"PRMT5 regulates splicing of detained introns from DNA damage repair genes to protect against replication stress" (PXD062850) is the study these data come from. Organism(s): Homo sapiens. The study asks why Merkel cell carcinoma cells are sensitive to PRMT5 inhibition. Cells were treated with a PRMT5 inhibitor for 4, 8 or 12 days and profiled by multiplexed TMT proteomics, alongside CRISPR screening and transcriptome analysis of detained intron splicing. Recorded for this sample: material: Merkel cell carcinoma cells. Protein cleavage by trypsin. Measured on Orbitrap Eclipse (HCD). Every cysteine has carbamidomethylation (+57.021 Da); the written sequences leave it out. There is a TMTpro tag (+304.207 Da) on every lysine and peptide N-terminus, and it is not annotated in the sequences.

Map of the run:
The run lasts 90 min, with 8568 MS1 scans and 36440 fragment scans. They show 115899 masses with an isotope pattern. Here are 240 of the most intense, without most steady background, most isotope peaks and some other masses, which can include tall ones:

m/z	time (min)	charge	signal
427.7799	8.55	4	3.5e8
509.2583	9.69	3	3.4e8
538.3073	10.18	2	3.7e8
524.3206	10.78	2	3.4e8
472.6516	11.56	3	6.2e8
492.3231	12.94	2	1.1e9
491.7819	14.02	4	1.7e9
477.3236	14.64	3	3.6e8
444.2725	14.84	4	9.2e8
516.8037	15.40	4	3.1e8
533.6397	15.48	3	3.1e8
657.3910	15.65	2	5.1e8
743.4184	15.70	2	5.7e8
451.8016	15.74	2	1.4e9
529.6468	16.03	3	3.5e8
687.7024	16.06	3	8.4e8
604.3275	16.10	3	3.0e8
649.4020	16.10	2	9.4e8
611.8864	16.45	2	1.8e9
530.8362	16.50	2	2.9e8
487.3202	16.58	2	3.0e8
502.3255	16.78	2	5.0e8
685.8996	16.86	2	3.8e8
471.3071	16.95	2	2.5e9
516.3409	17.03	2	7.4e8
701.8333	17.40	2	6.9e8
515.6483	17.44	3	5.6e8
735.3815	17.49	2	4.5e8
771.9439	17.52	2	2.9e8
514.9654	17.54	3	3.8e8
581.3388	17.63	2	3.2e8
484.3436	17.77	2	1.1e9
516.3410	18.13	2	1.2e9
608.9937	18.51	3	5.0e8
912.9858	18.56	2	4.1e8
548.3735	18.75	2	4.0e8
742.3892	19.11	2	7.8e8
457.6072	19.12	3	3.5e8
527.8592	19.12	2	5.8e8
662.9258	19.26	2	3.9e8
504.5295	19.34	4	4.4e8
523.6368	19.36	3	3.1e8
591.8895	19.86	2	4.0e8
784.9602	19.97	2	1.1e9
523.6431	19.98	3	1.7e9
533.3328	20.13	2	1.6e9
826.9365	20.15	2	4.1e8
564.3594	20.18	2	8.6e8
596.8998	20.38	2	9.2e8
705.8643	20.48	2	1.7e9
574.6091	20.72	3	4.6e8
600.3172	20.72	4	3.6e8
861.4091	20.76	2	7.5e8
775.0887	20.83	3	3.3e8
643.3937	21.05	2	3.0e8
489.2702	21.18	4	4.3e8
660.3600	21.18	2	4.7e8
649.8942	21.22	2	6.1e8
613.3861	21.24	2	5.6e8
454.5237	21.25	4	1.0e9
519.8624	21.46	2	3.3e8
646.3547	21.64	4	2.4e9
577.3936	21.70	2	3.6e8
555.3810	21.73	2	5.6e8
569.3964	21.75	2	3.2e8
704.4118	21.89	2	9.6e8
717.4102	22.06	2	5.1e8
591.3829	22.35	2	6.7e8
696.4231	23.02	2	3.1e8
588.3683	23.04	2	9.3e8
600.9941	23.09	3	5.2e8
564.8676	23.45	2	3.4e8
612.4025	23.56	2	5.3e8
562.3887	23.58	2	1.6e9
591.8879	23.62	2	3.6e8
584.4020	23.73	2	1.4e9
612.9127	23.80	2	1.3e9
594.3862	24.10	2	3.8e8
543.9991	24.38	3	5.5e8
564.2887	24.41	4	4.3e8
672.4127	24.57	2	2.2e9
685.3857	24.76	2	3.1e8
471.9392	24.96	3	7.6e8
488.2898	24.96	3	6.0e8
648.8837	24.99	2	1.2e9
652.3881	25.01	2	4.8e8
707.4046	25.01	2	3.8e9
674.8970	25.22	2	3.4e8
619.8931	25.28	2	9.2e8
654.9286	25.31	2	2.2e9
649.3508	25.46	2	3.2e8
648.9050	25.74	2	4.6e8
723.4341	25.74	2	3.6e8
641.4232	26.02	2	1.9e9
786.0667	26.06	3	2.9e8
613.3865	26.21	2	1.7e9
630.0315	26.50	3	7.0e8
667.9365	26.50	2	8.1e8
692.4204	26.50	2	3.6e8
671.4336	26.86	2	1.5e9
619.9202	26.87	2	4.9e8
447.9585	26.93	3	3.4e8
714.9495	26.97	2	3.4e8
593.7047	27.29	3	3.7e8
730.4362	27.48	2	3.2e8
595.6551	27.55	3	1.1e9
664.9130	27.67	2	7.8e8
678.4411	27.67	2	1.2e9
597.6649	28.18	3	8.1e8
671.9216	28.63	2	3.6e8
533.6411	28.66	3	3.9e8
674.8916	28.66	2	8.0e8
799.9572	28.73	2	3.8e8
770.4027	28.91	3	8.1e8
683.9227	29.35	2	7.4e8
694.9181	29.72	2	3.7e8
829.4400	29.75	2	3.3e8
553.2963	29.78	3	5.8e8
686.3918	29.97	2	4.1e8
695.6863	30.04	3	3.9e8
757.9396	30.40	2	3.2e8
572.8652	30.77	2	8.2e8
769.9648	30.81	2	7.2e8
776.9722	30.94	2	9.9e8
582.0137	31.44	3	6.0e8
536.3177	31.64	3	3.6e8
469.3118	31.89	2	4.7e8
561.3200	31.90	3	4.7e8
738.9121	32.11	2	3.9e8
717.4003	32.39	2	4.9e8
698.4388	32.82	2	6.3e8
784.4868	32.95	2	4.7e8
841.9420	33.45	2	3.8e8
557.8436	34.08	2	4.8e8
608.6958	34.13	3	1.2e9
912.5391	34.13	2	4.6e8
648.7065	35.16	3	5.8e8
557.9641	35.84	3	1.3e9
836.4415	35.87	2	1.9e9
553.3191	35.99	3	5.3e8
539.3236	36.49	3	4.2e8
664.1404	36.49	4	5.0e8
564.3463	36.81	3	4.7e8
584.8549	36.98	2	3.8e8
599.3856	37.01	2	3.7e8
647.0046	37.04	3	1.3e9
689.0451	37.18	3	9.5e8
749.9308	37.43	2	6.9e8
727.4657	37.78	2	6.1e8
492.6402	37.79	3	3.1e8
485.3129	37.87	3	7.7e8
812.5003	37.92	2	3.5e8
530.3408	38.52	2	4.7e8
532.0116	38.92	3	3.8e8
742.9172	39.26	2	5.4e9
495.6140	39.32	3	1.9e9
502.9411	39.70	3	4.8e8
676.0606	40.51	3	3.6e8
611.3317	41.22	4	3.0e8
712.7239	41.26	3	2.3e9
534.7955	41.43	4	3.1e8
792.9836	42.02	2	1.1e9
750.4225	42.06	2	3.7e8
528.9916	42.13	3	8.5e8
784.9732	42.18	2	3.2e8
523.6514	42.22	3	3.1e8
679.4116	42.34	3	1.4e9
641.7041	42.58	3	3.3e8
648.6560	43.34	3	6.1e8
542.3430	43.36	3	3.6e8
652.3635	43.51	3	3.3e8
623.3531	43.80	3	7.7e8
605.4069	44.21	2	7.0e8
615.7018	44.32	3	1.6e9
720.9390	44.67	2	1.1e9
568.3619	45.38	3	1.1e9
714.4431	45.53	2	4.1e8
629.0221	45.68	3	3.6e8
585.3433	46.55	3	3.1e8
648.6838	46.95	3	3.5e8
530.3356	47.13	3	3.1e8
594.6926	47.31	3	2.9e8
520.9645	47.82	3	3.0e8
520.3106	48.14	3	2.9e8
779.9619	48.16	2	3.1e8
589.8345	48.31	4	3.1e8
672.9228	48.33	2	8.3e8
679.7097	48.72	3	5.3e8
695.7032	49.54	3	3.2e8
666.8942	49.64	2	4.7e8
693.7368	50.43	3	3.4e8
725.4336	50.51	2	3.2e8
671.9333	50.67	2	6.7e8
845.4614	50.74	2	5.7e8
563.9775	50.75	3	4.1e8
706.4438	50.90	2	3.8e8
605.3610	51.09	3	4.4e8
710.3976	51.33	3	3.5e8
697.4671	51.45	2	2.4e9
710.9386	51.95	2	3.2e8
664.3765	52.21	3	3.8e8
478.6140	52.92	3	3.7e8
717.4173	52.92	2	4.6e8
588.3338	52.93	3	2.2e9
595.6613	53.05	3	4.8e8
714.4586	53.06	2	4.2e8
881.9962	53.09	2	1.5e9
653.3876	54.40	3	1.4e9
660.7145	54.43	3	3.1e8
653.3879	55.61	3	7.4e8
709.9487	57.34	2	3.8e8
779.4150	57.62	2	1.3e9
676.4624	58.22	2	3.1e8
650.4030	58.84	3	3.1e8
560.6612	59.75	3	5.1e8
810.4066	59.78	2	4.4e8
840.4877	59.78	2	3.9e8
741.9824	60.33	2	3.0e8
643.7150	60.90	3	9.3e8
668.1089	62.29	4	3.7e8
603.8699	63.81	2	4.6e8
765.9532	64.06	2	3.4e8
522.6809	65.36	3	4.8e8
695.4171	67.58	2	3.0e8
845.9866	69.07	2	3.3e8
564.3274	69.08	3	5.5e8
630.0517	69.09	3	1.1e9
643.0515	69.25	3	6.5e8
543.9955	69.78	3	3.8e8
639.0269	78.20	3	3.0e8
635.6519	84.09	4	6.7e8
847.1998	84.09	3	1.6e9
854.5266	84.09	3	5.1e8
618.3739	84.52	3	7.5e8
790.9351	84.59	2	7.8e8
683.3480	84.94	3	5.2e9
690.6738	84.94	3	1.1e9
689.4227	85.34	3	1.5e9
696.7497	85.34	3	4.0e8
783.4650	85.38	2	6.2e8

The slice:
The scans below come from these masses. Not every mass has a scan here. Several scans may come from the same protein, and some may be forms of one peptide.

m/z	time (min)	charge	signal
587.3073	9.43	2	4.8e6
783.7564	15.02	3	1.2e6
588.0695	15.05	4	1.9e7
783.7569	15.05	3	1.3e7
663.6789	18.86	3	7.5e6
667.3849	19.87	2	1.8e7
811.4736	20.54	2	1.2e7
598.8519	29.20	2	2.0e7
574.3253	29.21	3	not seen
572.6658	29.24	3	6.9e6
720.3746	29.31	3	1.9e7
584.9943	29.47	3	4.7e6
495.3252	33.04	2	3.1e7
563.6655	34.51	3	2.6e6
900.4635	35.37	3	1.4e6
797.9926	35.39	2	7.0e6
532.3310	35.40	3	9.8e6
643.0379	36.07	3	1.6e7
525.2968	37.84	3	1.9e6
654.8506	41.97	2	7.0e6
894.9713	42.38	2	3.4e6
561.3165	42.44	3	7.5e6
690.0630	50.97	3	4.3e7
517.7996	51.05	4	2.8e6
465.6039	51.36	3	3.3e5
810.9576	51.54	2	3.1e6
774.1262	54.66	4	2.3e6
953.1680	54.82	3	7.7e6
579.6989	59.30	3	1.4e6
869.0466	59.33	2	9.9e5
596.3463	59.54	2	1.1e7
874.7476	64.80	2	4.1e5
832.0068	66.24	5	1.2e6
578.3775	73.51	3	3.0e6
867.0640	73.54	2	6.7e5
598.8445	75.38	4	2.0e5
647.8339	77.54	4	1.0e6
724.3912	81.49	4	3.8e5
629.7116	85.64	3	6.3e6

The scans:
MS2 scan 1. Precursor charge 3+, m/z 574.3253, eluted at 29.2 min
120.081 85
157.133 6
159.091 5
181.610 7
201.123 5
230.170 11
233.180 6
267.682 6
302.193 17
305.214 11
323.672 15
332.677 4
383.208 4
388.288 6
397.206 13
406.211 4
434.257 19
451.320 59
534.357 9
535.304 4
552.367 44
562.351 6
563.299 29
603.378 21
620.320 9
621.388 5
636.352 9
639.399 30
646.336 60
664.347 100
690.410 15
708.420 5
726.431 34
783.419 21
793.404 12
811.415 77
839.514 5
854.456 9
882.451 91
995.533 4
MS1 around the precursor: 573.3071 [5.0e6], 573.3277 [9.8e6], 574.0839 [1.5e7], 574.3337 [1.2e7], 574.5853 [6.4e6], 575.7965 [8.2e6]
Proposed sequence: EETFALSSTK
How sure: 99%
Annotation:
* 120.081 = imm(F)
* 201.123 = LS internal
* 267.682 = y2-18^2
* 305.214 = intact tag
* 434.257 = b1
* 451.320 = y1
* 534.357 = y2-18
* 535.304 = a2
* 552.367 = y2
* 563.299 = b2
* 621.388 = y3-18
* 636.352 = a3
* 639.399 = y3
* 646.336 = b3-18
* 664.347 = b3
* 708.420 = y4-18
* 726.431 = y4
* 783.419 = a4
* 793.404 = b4-18
* 811.415 = b4
* 839.514 = y5
* 854.456 = a5
* 882.451 = b5
* 995.533 = b6

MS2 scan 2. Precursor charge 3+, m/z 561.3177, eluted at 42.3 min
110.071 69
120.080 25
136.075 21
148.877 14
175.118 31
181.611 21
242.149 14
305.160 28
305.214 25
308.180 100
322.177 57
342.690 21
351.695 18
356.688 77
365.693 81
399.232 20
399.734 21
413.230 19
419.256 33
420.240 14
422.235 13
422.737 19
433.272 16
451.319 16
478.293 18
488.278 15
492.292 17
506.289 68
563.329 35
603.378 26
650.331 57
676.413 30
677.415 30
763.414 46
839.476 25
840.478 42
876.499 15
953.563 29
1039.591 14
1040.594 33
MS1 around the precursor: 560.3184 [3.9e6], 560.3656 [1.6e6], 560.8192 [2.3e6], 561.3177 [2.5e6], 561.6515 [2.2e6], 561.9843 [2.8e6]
Proposed sequence: NSHSLYLAGIFR
How sure: 99%
Annotation:
* 110.071 = imm(H)
* 120.080 = imm(F)
* 136.075 = imm(Y)
* 175.118 = y1
* 242.149 = LAG internal
* 305.160 = y2-17
* 305.214 = intact tag
* 322.177 = b3^2
* 356.688 = b4-18^2
* 365.693 = b4^2
* 413.230 = b5-18^2
* 419.256 = b1
* 420.240 = y7^2
* 422.235 = b5^2
* 478.293 = a2
* 488.278 = b2-18
* 492.292 = y4
* 506.289 = b2
* 563.329 = y5
* 676.413 = y6
* 839.476 = y7
* 1039.591 = y9

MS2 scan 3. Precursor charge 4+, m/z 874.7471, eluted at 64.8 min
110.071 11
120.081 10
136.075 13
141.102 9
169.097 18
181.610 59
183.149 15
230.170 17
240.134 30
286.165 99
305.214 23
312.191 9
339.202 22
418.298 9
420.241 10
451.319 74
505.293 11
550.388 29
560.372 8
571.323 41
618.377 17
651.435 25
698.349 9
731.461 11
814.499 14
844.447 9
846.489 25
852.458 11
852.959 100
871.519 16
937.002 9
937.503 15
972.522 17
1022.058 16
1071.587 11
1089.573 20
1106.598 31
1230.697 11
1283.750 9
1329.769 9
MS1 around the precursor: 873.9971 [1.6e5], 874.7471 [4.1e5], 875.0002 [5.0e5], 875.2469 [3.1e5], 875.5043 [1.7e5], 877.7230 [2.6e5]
Proposed sequence: unassigned

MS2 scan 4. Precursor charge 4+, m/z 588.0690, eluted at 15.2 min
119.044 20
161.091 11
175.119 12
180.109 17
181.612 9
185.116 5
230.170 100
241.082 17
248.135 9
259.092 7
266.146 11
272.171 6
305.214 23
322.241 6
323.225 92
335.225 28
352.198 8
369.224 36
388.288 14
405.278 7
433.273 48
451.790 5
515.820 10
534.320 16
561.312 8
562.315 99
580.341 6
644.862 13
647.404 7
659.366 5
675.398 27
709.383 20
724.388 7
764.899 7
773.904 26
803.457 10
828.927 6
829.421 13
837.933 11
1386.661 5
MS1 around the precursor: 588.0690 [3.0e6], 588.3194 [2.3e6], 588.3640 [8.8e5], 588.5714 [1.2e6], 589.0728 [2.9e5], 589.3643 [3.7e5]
Proposed sequence: QELQEEEEQTKPPR
How sure: 99%
Annotation:
* 175.119 = y1
* 185.116 = y3^2
* 241.082 = EE-18 internal
* 259.092 = EE internal
* 272.171 = y2
* 305.214 = intact tag
* 352.198 = y3-17
* 369.224 = y3
* 405.278 = a1
* 433.273 = b1
* 451.790 = y5^2
* 515.820 = y6^2
* 534.320 = a2
* 562.315 = b2
* 580.341 = y7^2
* 644.862 = y8^2
* 647.404 = a3
* 675.398 = b3
* 709.383 = y9^2
* 764.899 = y10-18^2
* 773.904 = y10^2
* 803.457 = b4
* 828.927 = y11-18^2
* 829.421 = y11-17^2
* 837.933 = y11^2

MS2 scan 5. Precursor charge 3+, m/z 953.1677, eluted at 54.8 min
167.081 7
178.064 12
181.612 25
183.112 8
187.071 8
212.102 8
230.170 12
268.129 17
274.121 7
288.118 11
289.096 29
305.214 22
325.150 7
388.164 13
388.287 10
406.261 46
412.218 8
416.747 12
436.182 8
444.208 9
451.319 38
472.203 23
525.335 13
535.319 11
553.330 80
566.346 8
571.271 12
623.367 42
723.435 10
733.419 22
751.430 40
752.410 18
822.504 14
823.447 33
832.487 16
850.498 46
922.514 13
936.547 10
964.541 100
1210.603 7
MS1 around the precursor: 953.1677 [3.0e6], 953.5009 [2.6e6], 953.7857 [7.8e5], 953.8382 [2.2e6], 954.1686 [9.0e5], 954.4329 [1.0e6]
Proposed sequence: TFPTVNPSTGEVICQVAEGDK
How sure: 99%
Annotation:
* 187.071 = GE internal
* 212.102 = NP internal
* 274.121 = IC internal
* 288.118 = TGE internal
* 289.096 = CQ internal
* 305.214 = intact tag
* 388.164 = CQV internal
* 406.261 = b1
* 412.218 = PTVN internal
* 451.319 = y1
* 472.203 = PSTGE internal
* 525.335 = a2
* 535.319 = b2-18
* 553.330 = b2
* 566.346 = y2
* 571.271 = PSTGEV internal
* 623.367 = y3
* 723.435 = a4
* 733.419 = b4-18
* 751.430 = b4
* 752.410 = y4
* 822.504 = a5
* 823.447 = y5
* 832.487 = b5-18
* 850.498 = b5
* 922.514 = y6
* 936.547 = a6
* 964.541 = b6
* 1210.603 = y8

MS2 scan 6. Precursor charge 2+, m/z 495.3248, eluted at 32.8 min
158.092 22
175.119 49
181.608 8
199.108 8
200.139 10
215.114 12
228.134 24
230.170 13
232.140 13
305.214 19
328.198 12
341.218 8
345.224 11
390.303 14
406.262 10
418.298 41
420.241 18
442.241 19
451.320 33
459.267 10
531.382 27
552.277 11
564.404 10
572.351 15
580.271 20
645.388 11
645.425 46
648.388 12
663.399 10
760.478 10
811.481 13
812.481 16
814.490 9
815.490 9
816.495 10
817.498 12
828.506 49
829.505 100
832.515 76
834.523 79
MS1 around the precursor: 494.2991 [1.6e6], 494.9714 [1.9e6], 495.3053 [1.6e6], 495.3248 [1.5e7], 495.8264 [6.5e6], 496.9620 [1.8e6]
Proposed sequence: ILGGLGR
How sure: 55%
Close rivals: IGLGLGR (20%)
The order of two neighbouring residues is in doubt.
Annotation for the first candidate:
* 158.092 = y1-17
* 175.119 = y1
* 215.114 = y2-17
* 228.134 = LGG internal
* 232.140 = y2
* 305.214 = intact tag
* 328.198 = y3-17
* 341.218 = LGGL internal
* 345.224 = y3
* 390.303 = a1
* 418.298 = b1
* 442.241 = y5-17
* 459.267 = y5
* 531.382 = b2
* 572.351 = y6
* 645.425 = b4

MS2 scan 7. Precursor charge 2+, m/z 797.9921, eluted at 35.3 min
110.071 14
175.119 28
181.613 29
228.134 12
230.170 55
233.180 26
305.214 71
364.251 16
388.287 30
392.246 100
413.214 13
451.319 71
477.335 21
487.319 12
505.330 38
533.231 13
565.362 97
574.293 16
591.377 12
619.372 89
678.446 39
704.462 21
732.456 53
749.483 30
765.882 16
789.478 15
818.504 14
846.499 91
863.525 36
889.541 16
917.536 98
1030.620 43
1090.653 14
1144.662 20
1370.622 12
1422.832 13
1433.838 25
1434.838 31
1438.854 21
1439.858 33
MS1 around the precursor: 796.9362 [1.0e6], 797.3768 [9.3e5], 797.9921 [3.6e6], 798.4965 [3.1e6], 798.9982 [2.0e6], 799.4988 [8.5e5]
Proposed sequence: SLGAVNLQGK
How sure: 98%
Annotation:
* 228.134 = NL internal
* 305.214 = intact tag
* 364.251 = a1
* 392.246 = b1
* 413.214 = NLQG internal
* 451.319 = y1
* 477.335 = a2
* 487.319 = b2-18
* 505.330 = b2
* 619.372 = y3-17
* 704.462 = a5
* 732.456 = b5
* 749.483 = y4
* 789.478 = parent-17^2
* 818.504 = a6
* 846.499 = b6
* 863.525 = y5
* 1090.653 = y8
* 1144.662 = b9

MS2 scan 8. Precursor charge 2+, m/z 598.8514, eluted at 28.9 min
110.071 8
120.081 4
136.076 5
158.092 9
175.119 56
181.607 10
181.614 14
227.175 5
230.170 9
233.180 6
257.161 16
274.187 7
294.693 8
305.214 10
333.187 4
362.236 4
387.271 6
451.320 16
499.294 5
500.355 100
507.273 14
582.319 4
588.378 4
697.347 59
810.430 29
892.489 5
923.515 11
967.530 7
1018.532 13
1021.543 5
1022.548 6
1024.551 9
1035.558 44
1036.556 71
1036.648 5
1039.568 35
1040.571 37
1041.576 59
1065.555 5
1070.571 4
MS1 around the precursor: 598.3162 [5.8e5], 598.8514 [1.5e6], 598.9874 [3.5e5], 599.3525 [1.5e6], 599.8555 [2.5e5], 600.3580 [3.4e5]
Proposed sequence: GGYDLLVR
How sure: 99%
Annotation:
* 136.076 = imm(Y)
* 158.092 = y1-17
* 175.119 = y1
* 227.175 = LL internal
* 257.161 = y2-17
* 274.187 = y2
* 305.214 = intact tag
* 362.236 = b1
* 387.271 = y3
* 500.355 = y4
* 582.319 = b3
* 697.347 = b4
* 810.430 = b5
* 923.515 = b6

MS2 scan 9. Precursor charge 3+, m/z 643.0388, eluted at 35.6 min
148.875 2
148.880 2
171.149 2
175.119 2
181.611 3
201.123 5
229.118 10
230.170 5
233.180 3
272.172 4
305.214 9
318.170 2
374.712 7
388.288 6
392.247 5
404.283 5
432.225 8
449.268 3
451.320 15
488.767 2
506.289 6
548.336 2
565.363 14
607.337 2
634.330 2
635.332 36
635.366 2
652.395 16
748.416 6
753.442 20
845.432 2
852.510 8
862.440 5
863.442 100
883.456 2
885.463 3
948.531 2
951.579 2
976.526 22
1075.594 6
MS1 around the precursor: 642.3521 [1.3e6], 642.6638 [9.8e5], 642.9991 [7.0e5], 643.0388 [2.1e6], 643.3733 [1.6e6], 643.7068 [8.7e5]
Proposed sequence: SGGELDIVVTSNK
How sure: 99%
Annotation:
* 201.123 = VT internal
* 229.118 = LD internal
* 305.214 = intact tag
* 392.247 = b1
* 449.268 = b2
* 451.320 = y1
* 506.289 = b3
* 548.336 = y2-17
* 565.363 = y2
* 607.337 = a4
* 635.332 = b4
* 635.366 = y3-17
* 652.395 = y3
* 748.416 = b5
* 753.442 = y4
* 845.432 = b6-18
* 852.510 = y5
* 863.442 = b6
* 948.531 = a7
* 951.579 = y6
* 976.526 = b7
* 1075.594 = b8

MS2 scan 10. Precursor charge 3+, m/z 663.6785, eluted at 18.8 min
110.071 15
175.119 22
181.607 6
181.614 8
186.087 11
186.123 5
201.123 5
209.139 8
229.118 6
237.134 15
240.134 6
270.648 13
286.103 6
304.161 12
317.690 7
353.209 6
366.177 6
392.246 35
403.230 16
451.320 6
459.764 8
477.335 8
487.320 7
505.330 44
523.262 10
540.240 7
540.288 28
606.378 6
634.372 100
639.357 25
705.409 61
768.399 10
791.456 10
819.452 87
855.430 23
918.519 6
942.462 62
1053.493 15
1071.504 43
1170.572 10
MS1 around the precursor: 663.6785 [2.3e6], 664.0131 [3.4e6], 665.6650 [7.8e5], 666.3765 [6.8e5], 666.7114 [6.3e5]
Proposed sequence: SIEANVESSEVHVER
How sure: 99%
Annotation:
* 110.071 = imm(H)
* 175.119 = y1
* 186.087 = AN internal
* 201.123 = VE-28 internal
* 209.139 = VH-28 internal
* 229.118 = VE internal
* 237.134 = VH internal
* 270.648 = y4^2
* 304.161 = y2
* 366.177 = EVH internal
* 392.246 = b1
* 403.230 = y3
* 477.335 = a2
* 487.320 = b2-18
* 505.330 = b2
* 523.262 = y4-17
* 540.288 = y4
* 606.378 = a3
* 634.372 = b3
* 639.357 = y5
* 705.409 = b4
* 768.399 = y6
* 791.456 = a5
* 819.452 = b5
* 855.430 = y7
* 918.519 = b6
* 942.462 = y8
* 1053.493 = y9-18
* 1071.504 = y9
* 1170.572 = y10

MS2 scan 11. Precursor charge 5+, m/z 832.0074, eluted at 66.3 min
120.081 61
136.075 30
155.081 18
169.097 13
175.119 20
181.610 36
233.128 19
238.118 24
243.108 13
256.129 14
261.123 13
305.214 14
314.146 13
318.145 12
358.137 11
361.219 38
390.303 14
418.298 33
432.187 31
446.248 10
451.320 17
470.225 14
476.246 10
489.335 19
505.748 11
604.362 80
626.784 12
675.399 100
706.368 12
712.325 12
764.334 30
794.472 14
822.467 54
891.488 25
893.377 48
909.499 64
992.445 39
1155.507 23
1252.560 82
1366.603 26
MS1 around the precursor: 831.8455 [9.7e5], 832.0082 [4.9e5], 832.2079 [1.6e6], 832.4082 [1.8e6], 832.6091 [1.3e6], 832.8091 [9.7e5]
Proposed sequence: IADAFSPASVDNQLNAQLAAGNPGYNPYVECQDSVR
How sure: 90%
Annotation:
* 120.081 = imm(F)
* 136.075 = imm(Y)
* 155.081 = PG internal
* 169.097 = PA internal
* 175.119 = y1
* 233.128 = PY-28 internal
* 238.118 = SPA-18 internal
* 243.108 = NQ internal
* 256.129 = SPA internal
* 261.123 = PY internal
* 305.214 = intact tag
* 314.146 = NAQ internal
* 318.145 = PGY internal
* 358.137 = DNQ internal
* 361.219 = y3
* 390.303 = a1
* 418.298 = b1
* 432.187 = NPGY internal
* 470.225 = PASVD internal
* 476.246 = y4
* 489.335 = b2
* 604.362 = b3
* 626.784 = y10^2
* 675.399 = b4
* 764.334 = y6
* 794.472 = a5
* 822.467 = b5
* 891.488 = b6-18
* 893.377 = y7
* 909.499 = b6
* 992.445 = y8
* 1155.507 = y9
* 1252.560 = y10
* 1366.603 = y11

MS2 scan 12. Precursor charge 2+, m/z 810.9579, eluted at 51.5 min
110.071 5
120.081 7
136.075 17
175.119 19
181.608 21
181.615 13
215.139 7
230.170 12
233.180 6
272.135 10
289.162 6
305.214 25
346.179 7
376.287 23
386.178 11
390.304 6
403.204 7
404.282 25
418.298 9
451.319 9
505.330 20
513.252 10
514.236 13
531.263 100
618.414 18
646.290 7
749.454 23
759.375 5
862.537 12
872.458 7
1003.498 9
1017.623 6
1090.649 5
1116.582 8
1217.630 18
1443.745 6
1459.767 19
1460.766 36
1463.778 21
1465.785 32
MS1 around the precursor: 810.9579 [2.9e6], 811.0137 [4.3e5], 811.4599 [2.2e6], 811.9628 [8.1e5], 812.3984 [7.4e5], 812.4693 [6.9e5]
Proposed sequence: VTLMLLDQNNR
How sure: 99%
Annotation:
* 175.119 = y1
* 215.139 = TL internal
* 272.135 = y2-17
* 289.162 = y2
* 305.214 = intact tag
* 346.179 = TLM internal
* 376.287 = a1
* 386.178 = y3-17
* 403.204 = y3
* 404.282 = b1
* 505.330 = b2
* 513.252 = y4-18
* 514.236 = y4-17
* 531.263 = y4
* 618.414 = b3
* 646.290 = y5
* 749.454 = b4
* 759.375 = y6
* 862.537 = b5
* 872.458 = y7
* 1003.498 = y8
* 1090.649 = b7
* 1116.582 = y9
* 1217.630 = y10

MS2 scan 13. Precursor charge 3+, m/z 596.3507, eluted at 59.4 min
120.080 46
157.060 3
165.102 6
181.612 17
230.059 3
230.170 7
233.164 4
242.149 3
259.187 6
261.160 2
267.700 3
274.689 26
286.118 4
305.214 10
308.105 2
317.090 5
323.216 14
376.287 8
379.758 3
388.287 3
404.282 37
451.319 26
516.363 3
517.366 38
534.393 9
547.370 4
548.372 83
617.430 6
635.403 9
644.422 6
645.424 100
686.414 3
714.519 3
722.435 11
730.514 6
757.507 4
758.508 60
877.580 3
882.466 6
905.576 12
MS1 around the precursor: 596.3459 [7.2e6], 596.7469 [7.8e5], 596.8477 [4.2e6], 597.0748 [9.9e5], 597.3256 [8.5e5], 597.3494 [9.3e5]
Proposed sequence: VLQLFCSSPK
How sure: 99%
Annotation:
* 120.080 = imm(F)
* 233.164 = LF-28 internal
* 242.149 = LQ internal
* 261.160 = LF internal
* 274.689 = y2^2
* 305.214 = intact tag
* 308.105 = FC internal
* 376.287 = a1
* 404.282 = b1
* 451.319 = y1
* 517.366 = b2
* 548.372 = y2
* 617.430 = a3
* 635.403 = y3
* 645.424 = b3
* 722.435 = y4
* 730.514 = a4
* 758.508 = b4
* 877.580 = a5
* 882.466 = y5
* 905.576 = b5

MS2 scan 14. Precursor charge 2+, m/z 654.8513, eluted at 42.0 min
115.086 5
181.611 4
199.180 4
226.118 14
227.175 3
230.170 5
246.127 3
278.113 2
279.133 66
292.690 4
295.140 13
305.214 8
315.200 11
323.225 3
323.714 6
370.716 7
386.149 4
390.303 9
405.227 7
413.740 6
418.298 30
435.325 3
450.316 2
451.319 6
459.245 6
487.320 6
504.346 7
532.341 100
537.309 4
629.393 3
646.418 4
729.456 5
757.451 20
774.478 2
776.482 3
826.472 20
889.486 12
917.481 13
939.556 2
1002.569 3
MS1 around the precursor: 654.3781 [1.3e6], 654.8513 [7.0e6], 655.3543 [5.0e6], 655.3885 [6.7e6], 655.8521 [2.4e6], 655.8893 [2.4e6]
Proposed sequence: LNPQCIPY
How sure: 99%
Annotation:
* 226.118 = PQ internal
* 279.133 = y2
* 305.214 = intact tag
* 386.149 = PQC internal
* 390.303 = a1
* 418.298 = b1
* 504.346 = a2
* 532.341 = b2
* 629.393 = b3
* 729.456 = a4
* 757.451 = b4
* 889.486 = a5
* 917.481 = b5

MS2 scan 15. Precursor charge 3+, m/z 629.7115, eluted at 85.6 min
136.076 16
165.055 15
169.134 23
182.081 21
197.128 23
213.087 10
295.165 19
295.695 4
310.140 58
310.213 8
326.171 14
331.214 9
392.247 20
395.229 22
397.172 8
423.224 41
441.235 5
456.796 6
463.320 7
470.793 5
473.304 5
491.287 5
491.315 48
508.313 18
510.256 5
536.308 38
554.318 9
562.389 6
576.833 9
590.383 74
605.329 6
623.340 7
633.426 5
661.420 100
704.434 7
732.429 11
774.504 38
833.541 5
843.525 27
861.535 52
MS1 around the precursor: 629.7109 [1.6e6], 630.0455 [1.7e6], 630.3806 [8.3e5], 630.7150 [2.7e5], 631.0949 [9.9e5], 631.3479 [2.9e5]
Proposed sequence: SVVALSPPDLLPVLY
How sure: 99%
Annotation:
* 136.076 = imm(Y)
* 169.134 = PV-28 internal
* 182.081 = y1
* 197.128 = PV internal
* 213.087 = PD internal
* 295.165 = y2
* 310.140 = PPD internal
* 310.213 = LPV internal
* 326.171 = PDL internal
* 392.247 = b1
* 395.229 = LSPP internal
* 397.172 = SPPD internal
* 423.224 = PPDL internal
* 463.320 = a2
* 473.304 = b2-18
* 491.287 = y4
* 491.315 = b2
* 536.308 = PPDLL internal
* 562.389 = a3
* 590.383 = b3
* 633.426 = a4
* 661.420 = b4
* 774.504 = b5
* 833.541 = a6
* 843.525 = b6-18
* 861.535 = b6

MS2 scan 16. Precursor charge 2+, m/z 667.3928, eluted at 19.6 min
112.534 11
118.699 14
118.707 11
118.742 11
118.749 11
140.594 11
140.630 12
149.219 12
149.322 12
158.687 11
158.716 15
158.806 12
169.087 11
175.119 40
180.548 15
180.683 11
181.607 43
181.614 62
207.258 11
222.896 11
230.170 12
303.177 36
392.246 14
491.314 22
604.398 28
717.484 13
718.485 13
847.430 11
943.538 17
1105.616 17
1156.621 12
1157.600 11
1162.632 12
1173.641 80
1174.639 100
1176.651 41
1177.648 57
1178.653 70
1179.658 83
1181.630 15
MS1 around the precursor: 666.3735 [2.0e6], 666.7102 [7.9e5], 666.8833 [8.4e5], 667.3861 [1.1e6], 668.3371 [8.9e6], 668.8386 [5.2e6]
Proposed sequence: SVLLQGEAGR
How sure: 99%
Annotation:
* 175.119 = y1
* 303.177 = y3
* 392.246 = b1
* 491.314 = b2
* 604.398 = b3
* 717.484 = b4

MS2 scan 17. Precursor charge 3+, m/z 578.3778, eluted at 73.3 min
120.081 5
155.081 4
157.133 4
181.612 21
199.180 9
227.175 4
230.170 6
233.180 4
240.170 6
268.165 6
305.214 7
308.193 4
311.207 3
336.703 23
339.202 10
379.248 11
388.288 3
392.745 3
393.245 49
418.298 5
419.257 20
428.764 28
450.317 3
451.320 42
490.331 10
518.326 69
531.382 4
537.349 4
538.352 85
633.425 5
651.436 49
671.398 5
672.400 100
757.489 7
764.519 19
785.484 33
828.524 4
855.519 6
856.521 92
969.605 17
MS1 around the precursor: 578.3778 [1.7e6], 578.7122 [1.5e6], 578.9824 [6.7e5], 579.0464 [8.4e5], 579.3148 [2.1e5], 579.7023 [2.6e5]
Proposed sequence: NVPGLAILLSK
How sure: 99%
Annotation:
* 155.081 = PG internal
* 199.180 = IL-28 internal
* 227.175 = IL internal
* 268.165 = PGL internal
* 305.214 = intact tag
* 339.202 = PGLA internal
* 419.257 = b1
* 451.320 = y1
* 490.331 = a2
* 518.326 = b2
* 538.352 = y2
* 633.425 = y3-18
* 651.436 = y3
* 672.400 = b4
* 757.489 = a5
* 764.519 = y4
* 785.484 = b5
* 828.524 = a6
* 856.521 = b6
* 969.605 = b7

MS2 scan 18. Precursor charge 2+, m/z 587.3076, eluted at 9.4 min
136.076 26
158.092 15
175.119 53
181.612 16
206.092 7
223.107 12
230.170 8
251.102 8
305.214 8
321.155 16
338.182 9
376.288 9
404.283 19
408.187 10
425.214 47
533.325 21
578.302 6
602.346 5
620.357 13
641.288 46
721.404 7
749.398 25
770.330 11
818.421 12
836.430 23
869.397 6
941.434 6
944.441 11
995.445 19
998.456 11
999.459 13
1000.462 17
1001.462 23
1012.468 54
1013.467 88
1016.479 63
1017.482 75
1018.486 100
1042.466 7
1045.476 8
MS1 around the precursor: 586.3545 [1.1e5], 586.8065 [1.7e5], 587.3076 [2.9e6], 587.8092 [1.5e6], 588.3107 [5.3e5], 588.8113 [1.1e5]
Proposed sequence: VESESYR
How sure: 99%
Annotation:
* 136.076 = imm(Y)
* 158.092 = y1-17
* 175.119 = y1
* 305.214 = intact tag
* 321.155 = y2-17
* 338.182 = y2
* 376.288 = a1
* 404.283 = b1
* 408.187 = y3-17
* 425.214 = y3
* 533.325 = b2
* 578.302 = parent-18^2
* 602.346 = b3-18
* 620.357 = b3
* 641.288 = y5
* 721.404 = a4
* 749.398 = b4
* 770.330 = y6
* 818.421 = b5-18
* 836.430 = b5

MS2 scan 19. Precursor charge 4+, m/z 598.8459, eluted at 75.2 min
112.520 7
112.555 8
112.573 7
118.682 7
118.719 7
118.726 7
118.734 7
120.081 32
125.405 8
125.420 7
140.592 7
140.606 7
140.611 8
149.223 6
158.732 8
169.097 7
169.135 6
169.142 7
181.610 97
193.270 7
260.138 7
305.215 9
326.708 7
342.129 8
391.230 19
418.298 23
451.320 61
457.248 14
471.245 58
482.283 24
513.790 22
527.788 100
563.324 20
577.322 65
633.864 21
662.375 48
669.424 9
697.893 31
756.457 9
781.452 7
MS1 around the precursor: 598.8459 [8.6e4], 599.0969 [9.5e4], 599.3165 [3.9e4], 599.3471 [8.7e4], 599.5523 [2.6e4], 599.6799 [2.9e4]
Proposed sequence: IPHECLVIGALESAFK
How sure: 99%
Annotation:
* 120.081 = imm(F)
* 305.215 = intact tag
* 326.708 = b3^2
* 391.230 = b4^2
* 418.298 = b1
* 451.320 = y1
* 471.245 = b5^2
* 527.788 = b6^2
* 577.322 = b7^2
* 633.864 = b8^2
* 662.375 = b9^2
* 669.424 = y3
* 697.893 = b10^2
* 756.457 = y4
* 781.452 = b4

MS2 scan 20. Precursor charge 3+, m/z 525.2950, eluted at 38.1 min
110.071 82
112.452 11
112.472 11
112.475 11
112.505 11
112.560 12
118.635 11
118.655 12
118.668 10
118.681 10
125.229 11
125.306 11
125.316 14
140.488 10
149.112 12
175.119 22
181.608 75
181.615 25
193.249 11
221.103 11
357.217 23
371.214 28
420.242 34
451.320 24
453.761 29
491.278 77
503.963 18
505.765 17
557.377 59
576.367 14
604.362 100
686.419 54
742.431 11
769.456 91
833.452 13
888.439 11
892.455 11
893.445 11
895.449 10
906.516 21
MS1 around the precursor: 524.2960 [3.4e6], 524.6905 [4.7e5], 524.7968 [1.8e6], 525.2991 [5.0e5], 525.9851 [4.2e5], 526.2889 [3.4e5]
Proposed sequence: DALHM[Oxidation]EGLIVR
How sure: 99%
Annotation:
* 110.071 = imm(H)
* 175.119 = y1
* 371.214 = b4^2
* 420.242 = b1
* 491.278 = b2
* 503.963 = parent-64^3
* 557.377 = y5
* 576.367 = a3
* 604.362 = b3
* 686.419 = y6
* 769.456 = y7-64
* 833.452 = y7
* 906.516 = y8-64

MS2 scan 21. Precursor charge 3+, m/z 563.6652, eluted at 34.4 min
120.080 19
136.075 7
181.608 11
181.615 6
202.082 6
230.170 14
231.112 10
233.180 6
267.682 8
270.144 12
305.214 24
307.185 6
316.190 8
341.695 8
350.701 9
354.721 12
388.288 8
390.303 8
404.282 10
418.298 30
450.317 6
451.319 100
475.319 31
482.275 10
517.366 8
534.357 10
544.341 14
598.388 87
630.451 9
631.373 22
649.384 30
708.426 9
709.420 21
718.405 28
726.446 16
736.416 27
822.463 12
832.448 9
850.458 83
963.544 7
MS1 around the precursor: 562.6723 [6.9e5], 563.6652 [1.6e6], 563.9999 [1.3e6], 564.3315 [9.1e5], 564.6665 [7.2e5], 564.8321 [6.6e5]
Proposed sequence: LGSSSNLQFK
How sure: 99%
Annotation:
* 120.080 = imm(F)
* 202.082 = SN internal
* 305.214 = intact tag
* 390.303 = a1
* 418.298 = b1
* 451.319 = y1
* 475.319 = b2
* 534.357 = a3
* 544.341 = b3-18
* 598.388 = y2
* 631.373 = b4-18
* 649.384 = b4
* 708.426 = a5
* 709.420 = y3-17
* 718.405 = b5-18
* 726.446 = y3
* 736.416 = b5
* 822.463 = a6
* 832.448 = b6-18
* 850.458 = b6
* 963.544 = b7

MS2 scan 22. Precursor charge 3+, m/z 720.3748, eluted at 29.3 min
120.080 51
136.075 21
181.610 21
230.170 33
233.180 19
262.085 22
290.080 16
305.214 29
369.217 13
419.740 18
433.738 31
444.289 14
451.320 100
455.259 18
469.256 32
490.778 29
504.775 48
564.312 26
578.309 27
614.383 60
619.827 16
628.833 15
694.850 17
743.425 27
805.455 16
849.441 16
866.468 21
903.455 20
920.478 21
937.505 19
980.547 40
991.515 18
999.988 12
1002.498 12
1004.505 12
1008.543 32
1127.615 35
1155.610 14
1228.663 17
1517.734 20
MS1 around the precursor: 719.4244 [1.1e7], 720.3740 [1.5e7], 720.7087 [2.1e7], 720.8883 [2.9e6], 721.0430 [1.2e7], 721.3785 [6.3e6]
Proposed sequence: RFEEAAFTCEYK
How sure: 99%
Annotation:
* 120.080 = imm(F)
* 136.075 = imm(Y)
* 262.085 = TC internal
* 290.080 = CE internal
* 305.214 = intact tag
* 369.217 = b3^2
* 433.738 = b4^2
* 451.320 = y1
* 469.256 = b5^2
* 504.775 = b6^2
* 578.309 = b7^2
* 614.383 = y2
* 619.827 = b8-18^2
* 628.833 = b8^2
* 743.425 = y3
* 849.441 = b4-17
* 866.468 = b4
* 903.455 = y4
* 920.478 = b5-17
* 937.505 = b5
* 980.547 = a6
* 991.515 = b6-17
* 1004.505 = y5
* 1008.543 = b6
* 1127.615 = a7
* 1155.610 = b7

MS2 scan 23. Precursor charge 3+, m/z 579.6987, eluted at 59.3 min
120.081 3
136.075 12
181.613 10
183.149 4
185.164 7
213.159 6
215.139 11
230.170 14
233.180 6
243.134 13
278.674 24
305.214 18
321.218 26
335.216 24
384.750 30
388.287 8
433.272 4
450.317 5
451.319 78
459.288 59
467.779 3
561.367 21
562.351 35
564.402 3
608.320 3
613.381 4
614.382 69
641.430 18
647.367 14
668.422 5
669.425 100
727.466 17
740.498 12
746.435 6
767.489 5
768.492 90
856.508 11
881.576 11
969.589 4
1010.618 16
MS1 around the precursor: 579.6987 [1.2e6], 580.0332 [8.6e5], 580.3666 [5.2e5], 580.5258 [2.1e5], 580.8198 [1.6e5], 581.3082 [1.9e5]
Proposed sequence: PGPIVIELYK
How sure: 99%
Annotation:
* 136.075 = imm(Y)
* 185.164 = IV-28 internal
* 213.159 = IV internal
* 215.139 = IE-28 internal
* 243.134 = IE internal
* 305.214 = intact tag
* 451.319 = y1
* 459.288 = b2
* 614.382 = y2
* 641.430 = a4
* 669.425 = b4
* 727.466 = y3
* 740.498 = a5
* 768.492 = b5
* 856.508 = y4
* 881.576 = b6
* 969.589 = y5
* 1010.618 = b7

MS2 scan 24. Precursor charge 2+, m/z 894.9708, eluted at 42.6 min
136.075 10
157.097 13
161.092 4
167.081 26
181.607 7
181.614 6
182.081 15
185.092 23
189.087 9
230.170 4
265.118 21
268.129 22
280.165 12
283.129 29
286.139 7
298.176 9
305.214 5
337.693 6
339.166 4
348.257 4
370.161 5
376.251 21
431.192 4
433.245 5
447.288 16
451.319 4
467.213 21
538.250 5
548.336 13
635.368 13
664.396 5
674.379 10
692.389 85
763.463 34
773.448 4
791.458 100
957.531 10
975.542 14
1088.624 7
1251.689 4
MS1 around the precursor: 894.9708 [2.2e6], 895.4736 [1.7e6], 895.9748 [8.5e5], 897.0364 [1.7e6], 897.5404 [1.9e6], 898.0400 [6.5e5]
Proposed sequence: AATSGVPSIYAPSTY
How sure: 99%
Annotation:
* 136.075 = imm(Y)
* 157.097 = GV internal
* 161.092 = TS-28 internal
* 167.081 = PS-18 internal
* 182.081 = y1
* 185.092 = PS internal
* 189.087 = TS internal
* 265.118 = y2-18
* 268.129 = PST-18 internal
* 280.165 = PSI-18 internal
* 283.129 = y2
* 286.139 = PST internal
* 298.176 = PSI internal
* 305.214 = intact tag
* 348.257 = a1
* 370.161 = y3
* 376.251 = b1
* 447.288 = b2
* 467.213 = y4
* 538.250 = y5
* 548.336 = b3
* 635.368 = b4
* 664.396 = a5
* 674.379 = b5-18
* 692.389 = b5
* 763.463 = a6
* 773.448 = b6-18
* 791.458 = b6
* 957.531 = b8-18
* 975.542 = b8
* 1088.624 = b9
* 1251.689 = b10

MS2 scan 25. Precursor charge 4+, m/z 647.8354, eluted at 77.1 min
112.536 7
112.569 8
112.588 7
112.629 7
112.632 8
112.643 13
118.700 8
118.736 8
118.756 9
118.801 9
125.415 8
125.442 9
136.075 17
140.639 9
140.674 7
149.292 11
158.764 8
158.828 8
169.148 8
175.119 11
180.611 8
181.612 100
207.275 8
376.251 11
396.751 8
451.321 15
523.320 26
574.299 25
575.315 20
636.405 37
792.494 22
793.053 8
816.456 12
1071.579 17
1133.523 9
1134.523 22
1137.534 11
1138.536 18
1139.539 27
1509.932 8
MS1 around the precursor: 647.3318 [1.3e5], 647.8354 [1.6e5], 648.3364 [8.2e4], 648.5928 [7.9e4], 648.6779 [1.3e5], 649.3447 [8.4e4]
Proposed sequence: AFLVGMYGQMDPSAQISEALR
How sure: 90%
Annotation:
* 136.075 = imm(Y)
* 175.119 = y1
* 376.251 = b1
* 523.320 = b2
* 575.315 = y5
* 636.405 = b3
* 792.494 = b5
* 816.456 = y7
* 1071.579 = y10

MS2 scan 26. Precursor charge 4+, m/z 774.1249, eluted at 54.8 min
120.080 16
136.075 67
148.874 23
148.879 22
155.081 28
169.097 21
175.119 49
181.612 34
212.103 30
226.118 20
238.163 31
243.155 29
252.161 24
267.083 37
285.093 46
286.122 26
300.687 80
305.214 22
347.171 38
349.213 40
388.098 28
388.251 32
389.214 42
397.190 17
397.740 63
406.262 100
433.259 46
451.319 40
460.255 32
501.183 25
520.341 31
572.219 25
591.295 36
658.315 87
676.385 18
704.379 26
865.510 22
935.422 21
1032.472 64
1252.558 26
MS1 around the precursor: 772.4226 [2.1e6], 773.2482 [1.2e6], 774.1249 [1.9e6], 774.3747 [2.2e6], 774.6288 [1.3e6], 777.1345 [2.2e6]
Proposed sequence: TPPPPAMIPMGPAYN[Deamidated]GYPGGYPGDVDR as its M+1 isotope
How sure: 90%
Annotation:
* 136.075 = imm(Y)
* 175.119 = y1
* 212.103 = PGG internal
* 226.118 = GPA internal
* 286.122 = PMG internal
* 305.214 = intact tag
* 389.214 = y3
* 397.190 = PPAM internal
* 406.262 = b1
* 460.255 = PPPPA internal
* 591.295 = PPPPAM internal
* 658.315 = y6
* 865.510 = b6
* 935.422 = y9
* 1032.472 = y10
* 1252.558 = y12

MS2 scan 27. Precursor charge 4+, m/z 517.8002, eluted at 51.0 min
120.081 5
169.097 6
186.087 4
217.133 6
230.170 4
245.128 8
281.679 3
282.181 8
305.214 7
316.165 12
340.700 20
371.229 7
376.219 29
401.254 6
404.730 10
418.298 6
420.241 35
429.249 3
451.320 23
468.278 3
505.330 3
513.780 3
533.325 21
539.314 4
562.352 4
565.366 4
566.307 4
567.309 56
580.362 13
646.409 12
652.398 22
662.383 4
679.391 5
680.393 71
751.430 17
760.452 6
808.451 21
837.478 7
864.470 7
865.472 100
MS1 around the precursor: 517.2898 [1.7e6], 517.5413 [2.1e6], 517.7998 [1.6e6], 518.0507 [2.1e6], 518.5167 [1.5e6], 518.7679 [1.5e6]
Proposed sequence: DIINNTSLAELEK
How sure: 99%
Annotation:
* 281.679 = y2-18^2
* 305.214 = intact tag
* 420.241 = b1
* 451.320 = y1
* 505.330 = a2
* 533.325 = b2
* 562.352 = y2-18
* 580.362 = y2
* 646.409 = b3
* 760.452 = b4

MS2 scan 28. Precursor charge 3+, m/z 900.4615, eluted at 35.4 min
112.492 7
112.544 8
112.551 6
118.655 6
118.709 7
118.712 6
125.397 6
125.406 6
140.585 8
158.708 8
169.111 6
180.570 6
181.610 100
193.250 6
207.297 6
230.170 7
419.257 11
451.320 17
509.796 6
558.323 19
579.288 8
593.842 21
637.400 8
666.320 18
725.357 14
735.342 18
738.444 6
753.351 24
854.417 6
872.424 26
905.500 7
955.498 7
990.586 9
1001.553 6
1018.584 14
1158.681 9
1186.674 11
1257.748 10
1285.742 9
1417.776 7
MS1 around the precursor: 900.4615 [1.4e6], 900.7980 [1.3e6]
Proposed sequence: REVESLPAVCPSDGCTWK
How sure: 99%
Annotation:
* 451.320 = y1
* 509.796 = b6^2
* 558.323 = b7^2
* 579.288 = y7^2
* 593.842 = b8^2
* 637.400 = y2
* 738.444 = y3
* 905.500 = b5
* 955.498 = y5
* 990.586 = a6
* 1001.553 = b6-17
* 1018.584 = b6
* 1158.681 = a8
* 1186.674 = b8
* 1257.748 = a9
* 1285.742 = b9

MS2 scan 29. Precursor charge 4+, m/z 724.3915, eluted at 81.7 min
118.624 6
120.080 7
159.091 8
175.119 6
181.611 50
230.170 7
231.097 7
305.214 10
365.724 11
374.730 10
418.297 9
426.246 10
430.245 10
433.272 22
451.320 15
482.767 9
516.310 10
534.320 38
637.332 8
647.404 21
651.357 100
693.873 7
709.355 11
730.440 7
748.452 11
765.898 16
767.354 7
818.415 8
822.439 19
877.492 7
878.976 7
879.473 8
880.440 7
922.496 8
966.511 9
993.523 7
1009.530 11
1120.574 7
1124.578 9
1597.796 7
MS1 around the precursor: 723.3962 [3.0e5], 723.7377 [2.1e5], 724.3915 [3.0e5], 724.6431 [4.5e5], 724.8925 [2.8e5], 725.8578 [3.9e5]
Proposed sequence: not identified

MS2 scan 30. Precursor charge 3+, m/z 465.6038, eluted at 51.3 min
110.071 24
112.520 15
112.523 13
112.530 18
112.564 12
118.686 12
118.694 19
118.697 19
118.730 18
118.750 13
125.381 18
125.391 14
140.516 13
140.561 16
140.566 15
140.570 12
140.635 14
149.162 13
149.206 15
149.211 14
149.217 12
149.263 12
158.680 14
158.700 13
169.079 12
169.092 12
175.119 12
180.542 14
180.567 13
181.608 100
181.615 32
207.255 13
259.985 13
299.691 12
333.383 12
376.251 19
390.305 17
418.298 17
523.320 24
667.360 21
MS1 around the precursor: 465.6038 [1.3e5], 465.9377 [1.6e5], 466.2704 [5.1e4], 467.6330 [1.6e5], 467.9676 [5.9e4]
Proposed sequence: none found

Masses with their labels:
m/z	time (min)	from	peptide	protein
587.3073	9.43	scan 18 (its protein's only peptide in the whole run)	VESESYR	ENOPH1 (rests on one peptide)
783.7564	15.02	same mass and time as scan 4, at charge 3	QELQEEEEQTKPPR	LIG1
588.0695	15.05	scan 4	QELQEEEEQTKPPR	LIG1
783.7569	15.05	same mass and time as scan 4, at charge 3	QELQEEEEQTKPPR	LIG1
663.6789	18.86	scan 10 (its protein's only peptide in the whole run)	SIEANVESSEVHVER	STX12 (rests on one peptide)
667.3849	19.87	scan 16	SVLLQGEAGR	INTS1
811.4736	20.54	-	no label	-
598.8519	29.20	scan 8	GGYDLLVR	COPG2
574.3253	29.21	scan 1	EETFALSSTK	COPG2
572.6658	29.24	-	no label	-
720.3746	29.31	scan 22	RFEEAAFTCEYK	LIG1
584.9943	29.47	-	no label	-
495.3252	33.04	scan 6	ILGGLGR (uncertain)	-
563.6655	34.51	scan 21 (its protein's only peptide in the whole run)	LGSSSNLQFK	DLG5 (rests on one peptide)
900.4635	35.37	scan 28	REVESLPAVCPSDGCTWK	TRAF2
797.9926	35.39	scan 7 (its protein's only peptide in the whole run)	SLGAVNLQGK	GARIN4 (rests on one peptide)
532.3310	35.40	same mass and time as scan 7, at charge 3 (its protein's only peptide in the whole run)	SLGAVNLQGK	GARIN4 (rests on one peptide)
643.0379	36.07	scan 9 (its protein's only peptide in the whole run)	SGGELDIVVTSNK	PRRC1 (rests on one peptide)
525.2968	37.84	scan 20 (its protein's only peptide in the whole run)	DALHM[Oxidation]EGLIVR	FEM1B (rests on one peptide)
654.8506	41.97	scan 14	LNPQCIPY	PARN
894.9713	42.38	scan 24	AATSGVPSIYAPSTY	LSR
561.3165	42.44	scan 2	NSHSLYLAGIFR	COPG2
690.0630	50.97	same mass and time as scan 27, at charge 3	DIINNTSLAELEK	PARN
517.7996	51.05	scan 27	DIINNTSLAELEK	PARN
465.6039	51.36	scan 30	no label	-
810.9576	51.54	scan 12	VTLMLLDQNNR	TRAF2
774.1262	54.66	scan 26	TPPPPAMIPMGPAYN[Deamidated]GYPGGYPGDVDR as its M+1 isotope	LSR
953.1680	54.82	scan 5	TFPTVNPSTGEVICQVAEGDK	ALDH2
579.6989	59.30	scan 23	PGPIVIELYK	AIDA
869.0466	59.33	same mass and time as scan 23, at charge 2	PGPIVIELYK	AIDA
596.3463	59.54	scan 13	VLQLFCSSPK	COPG2 (or a close relative)
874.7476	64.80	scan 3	no label	-
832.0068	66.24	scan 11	IADAFSPASVDNQLNAQLAAGNPGYNPYVECQDSVR	LSR
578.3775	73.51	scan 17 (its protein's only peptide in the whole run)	NVPGLAILLSK	RPP25 (rests on one peptide)
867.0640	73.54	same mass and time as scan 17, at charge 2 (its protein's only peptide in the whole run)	NVPGLAILLSK	RPP25 (rests on one peptide)
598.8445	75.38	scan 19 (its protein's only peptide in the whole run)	IPHECLVIGALESAFK	PPM1H (rests on one peptide)
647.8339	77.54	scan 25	AFLVGMYGQMDPSAQISEALR	INTS1
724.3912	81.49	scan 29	no label	-
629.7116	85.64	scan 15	SVVALSPPDLLPVLY	LIG1

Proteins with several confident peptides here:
- Scans 1, 2, 8 and 13: 4 peptides of Coatomer subunit gamma-2 (COPG2, Q9UBF2). These scans cover residues 291-300, 783-792 and 821-840 of its 871 residues. 1 of the peptides could also come from a close relative.
- Scans 4, 15 and 22: 3 peptides of DNA ligase 1 (LIG1, P18858). These scans cover residues 209-222, 318-332 and 557-568 of its 919 residues.
- Scans 11, 24 and 26: 3 peptides of Lipolysis-stimulated lipoprotein receptor (LSR, Q86X29). These scans cover residues 136-171, 314-328 and 336-362 of its 649 residues.
- Scans 12 and 28: 2 peptides of TNF receptor-associated factor 2 (TRAF2, Q12933). These scans cover residues 98-115 and 430-440 of its 501 residues.
- Scans 14 and 27: 2 peptides of Poly(A)-specific ribonuclease PARN (PARN, O95453). These scans cover residues 336-348 and 539-546 of its 639 residues.
- Scans 16 and 25: 2 peptides of Integrator complex subunit 1 (INTS1, Q8N201). These scans cover residues 265-274 and 2162-2182 of its 2190 residues.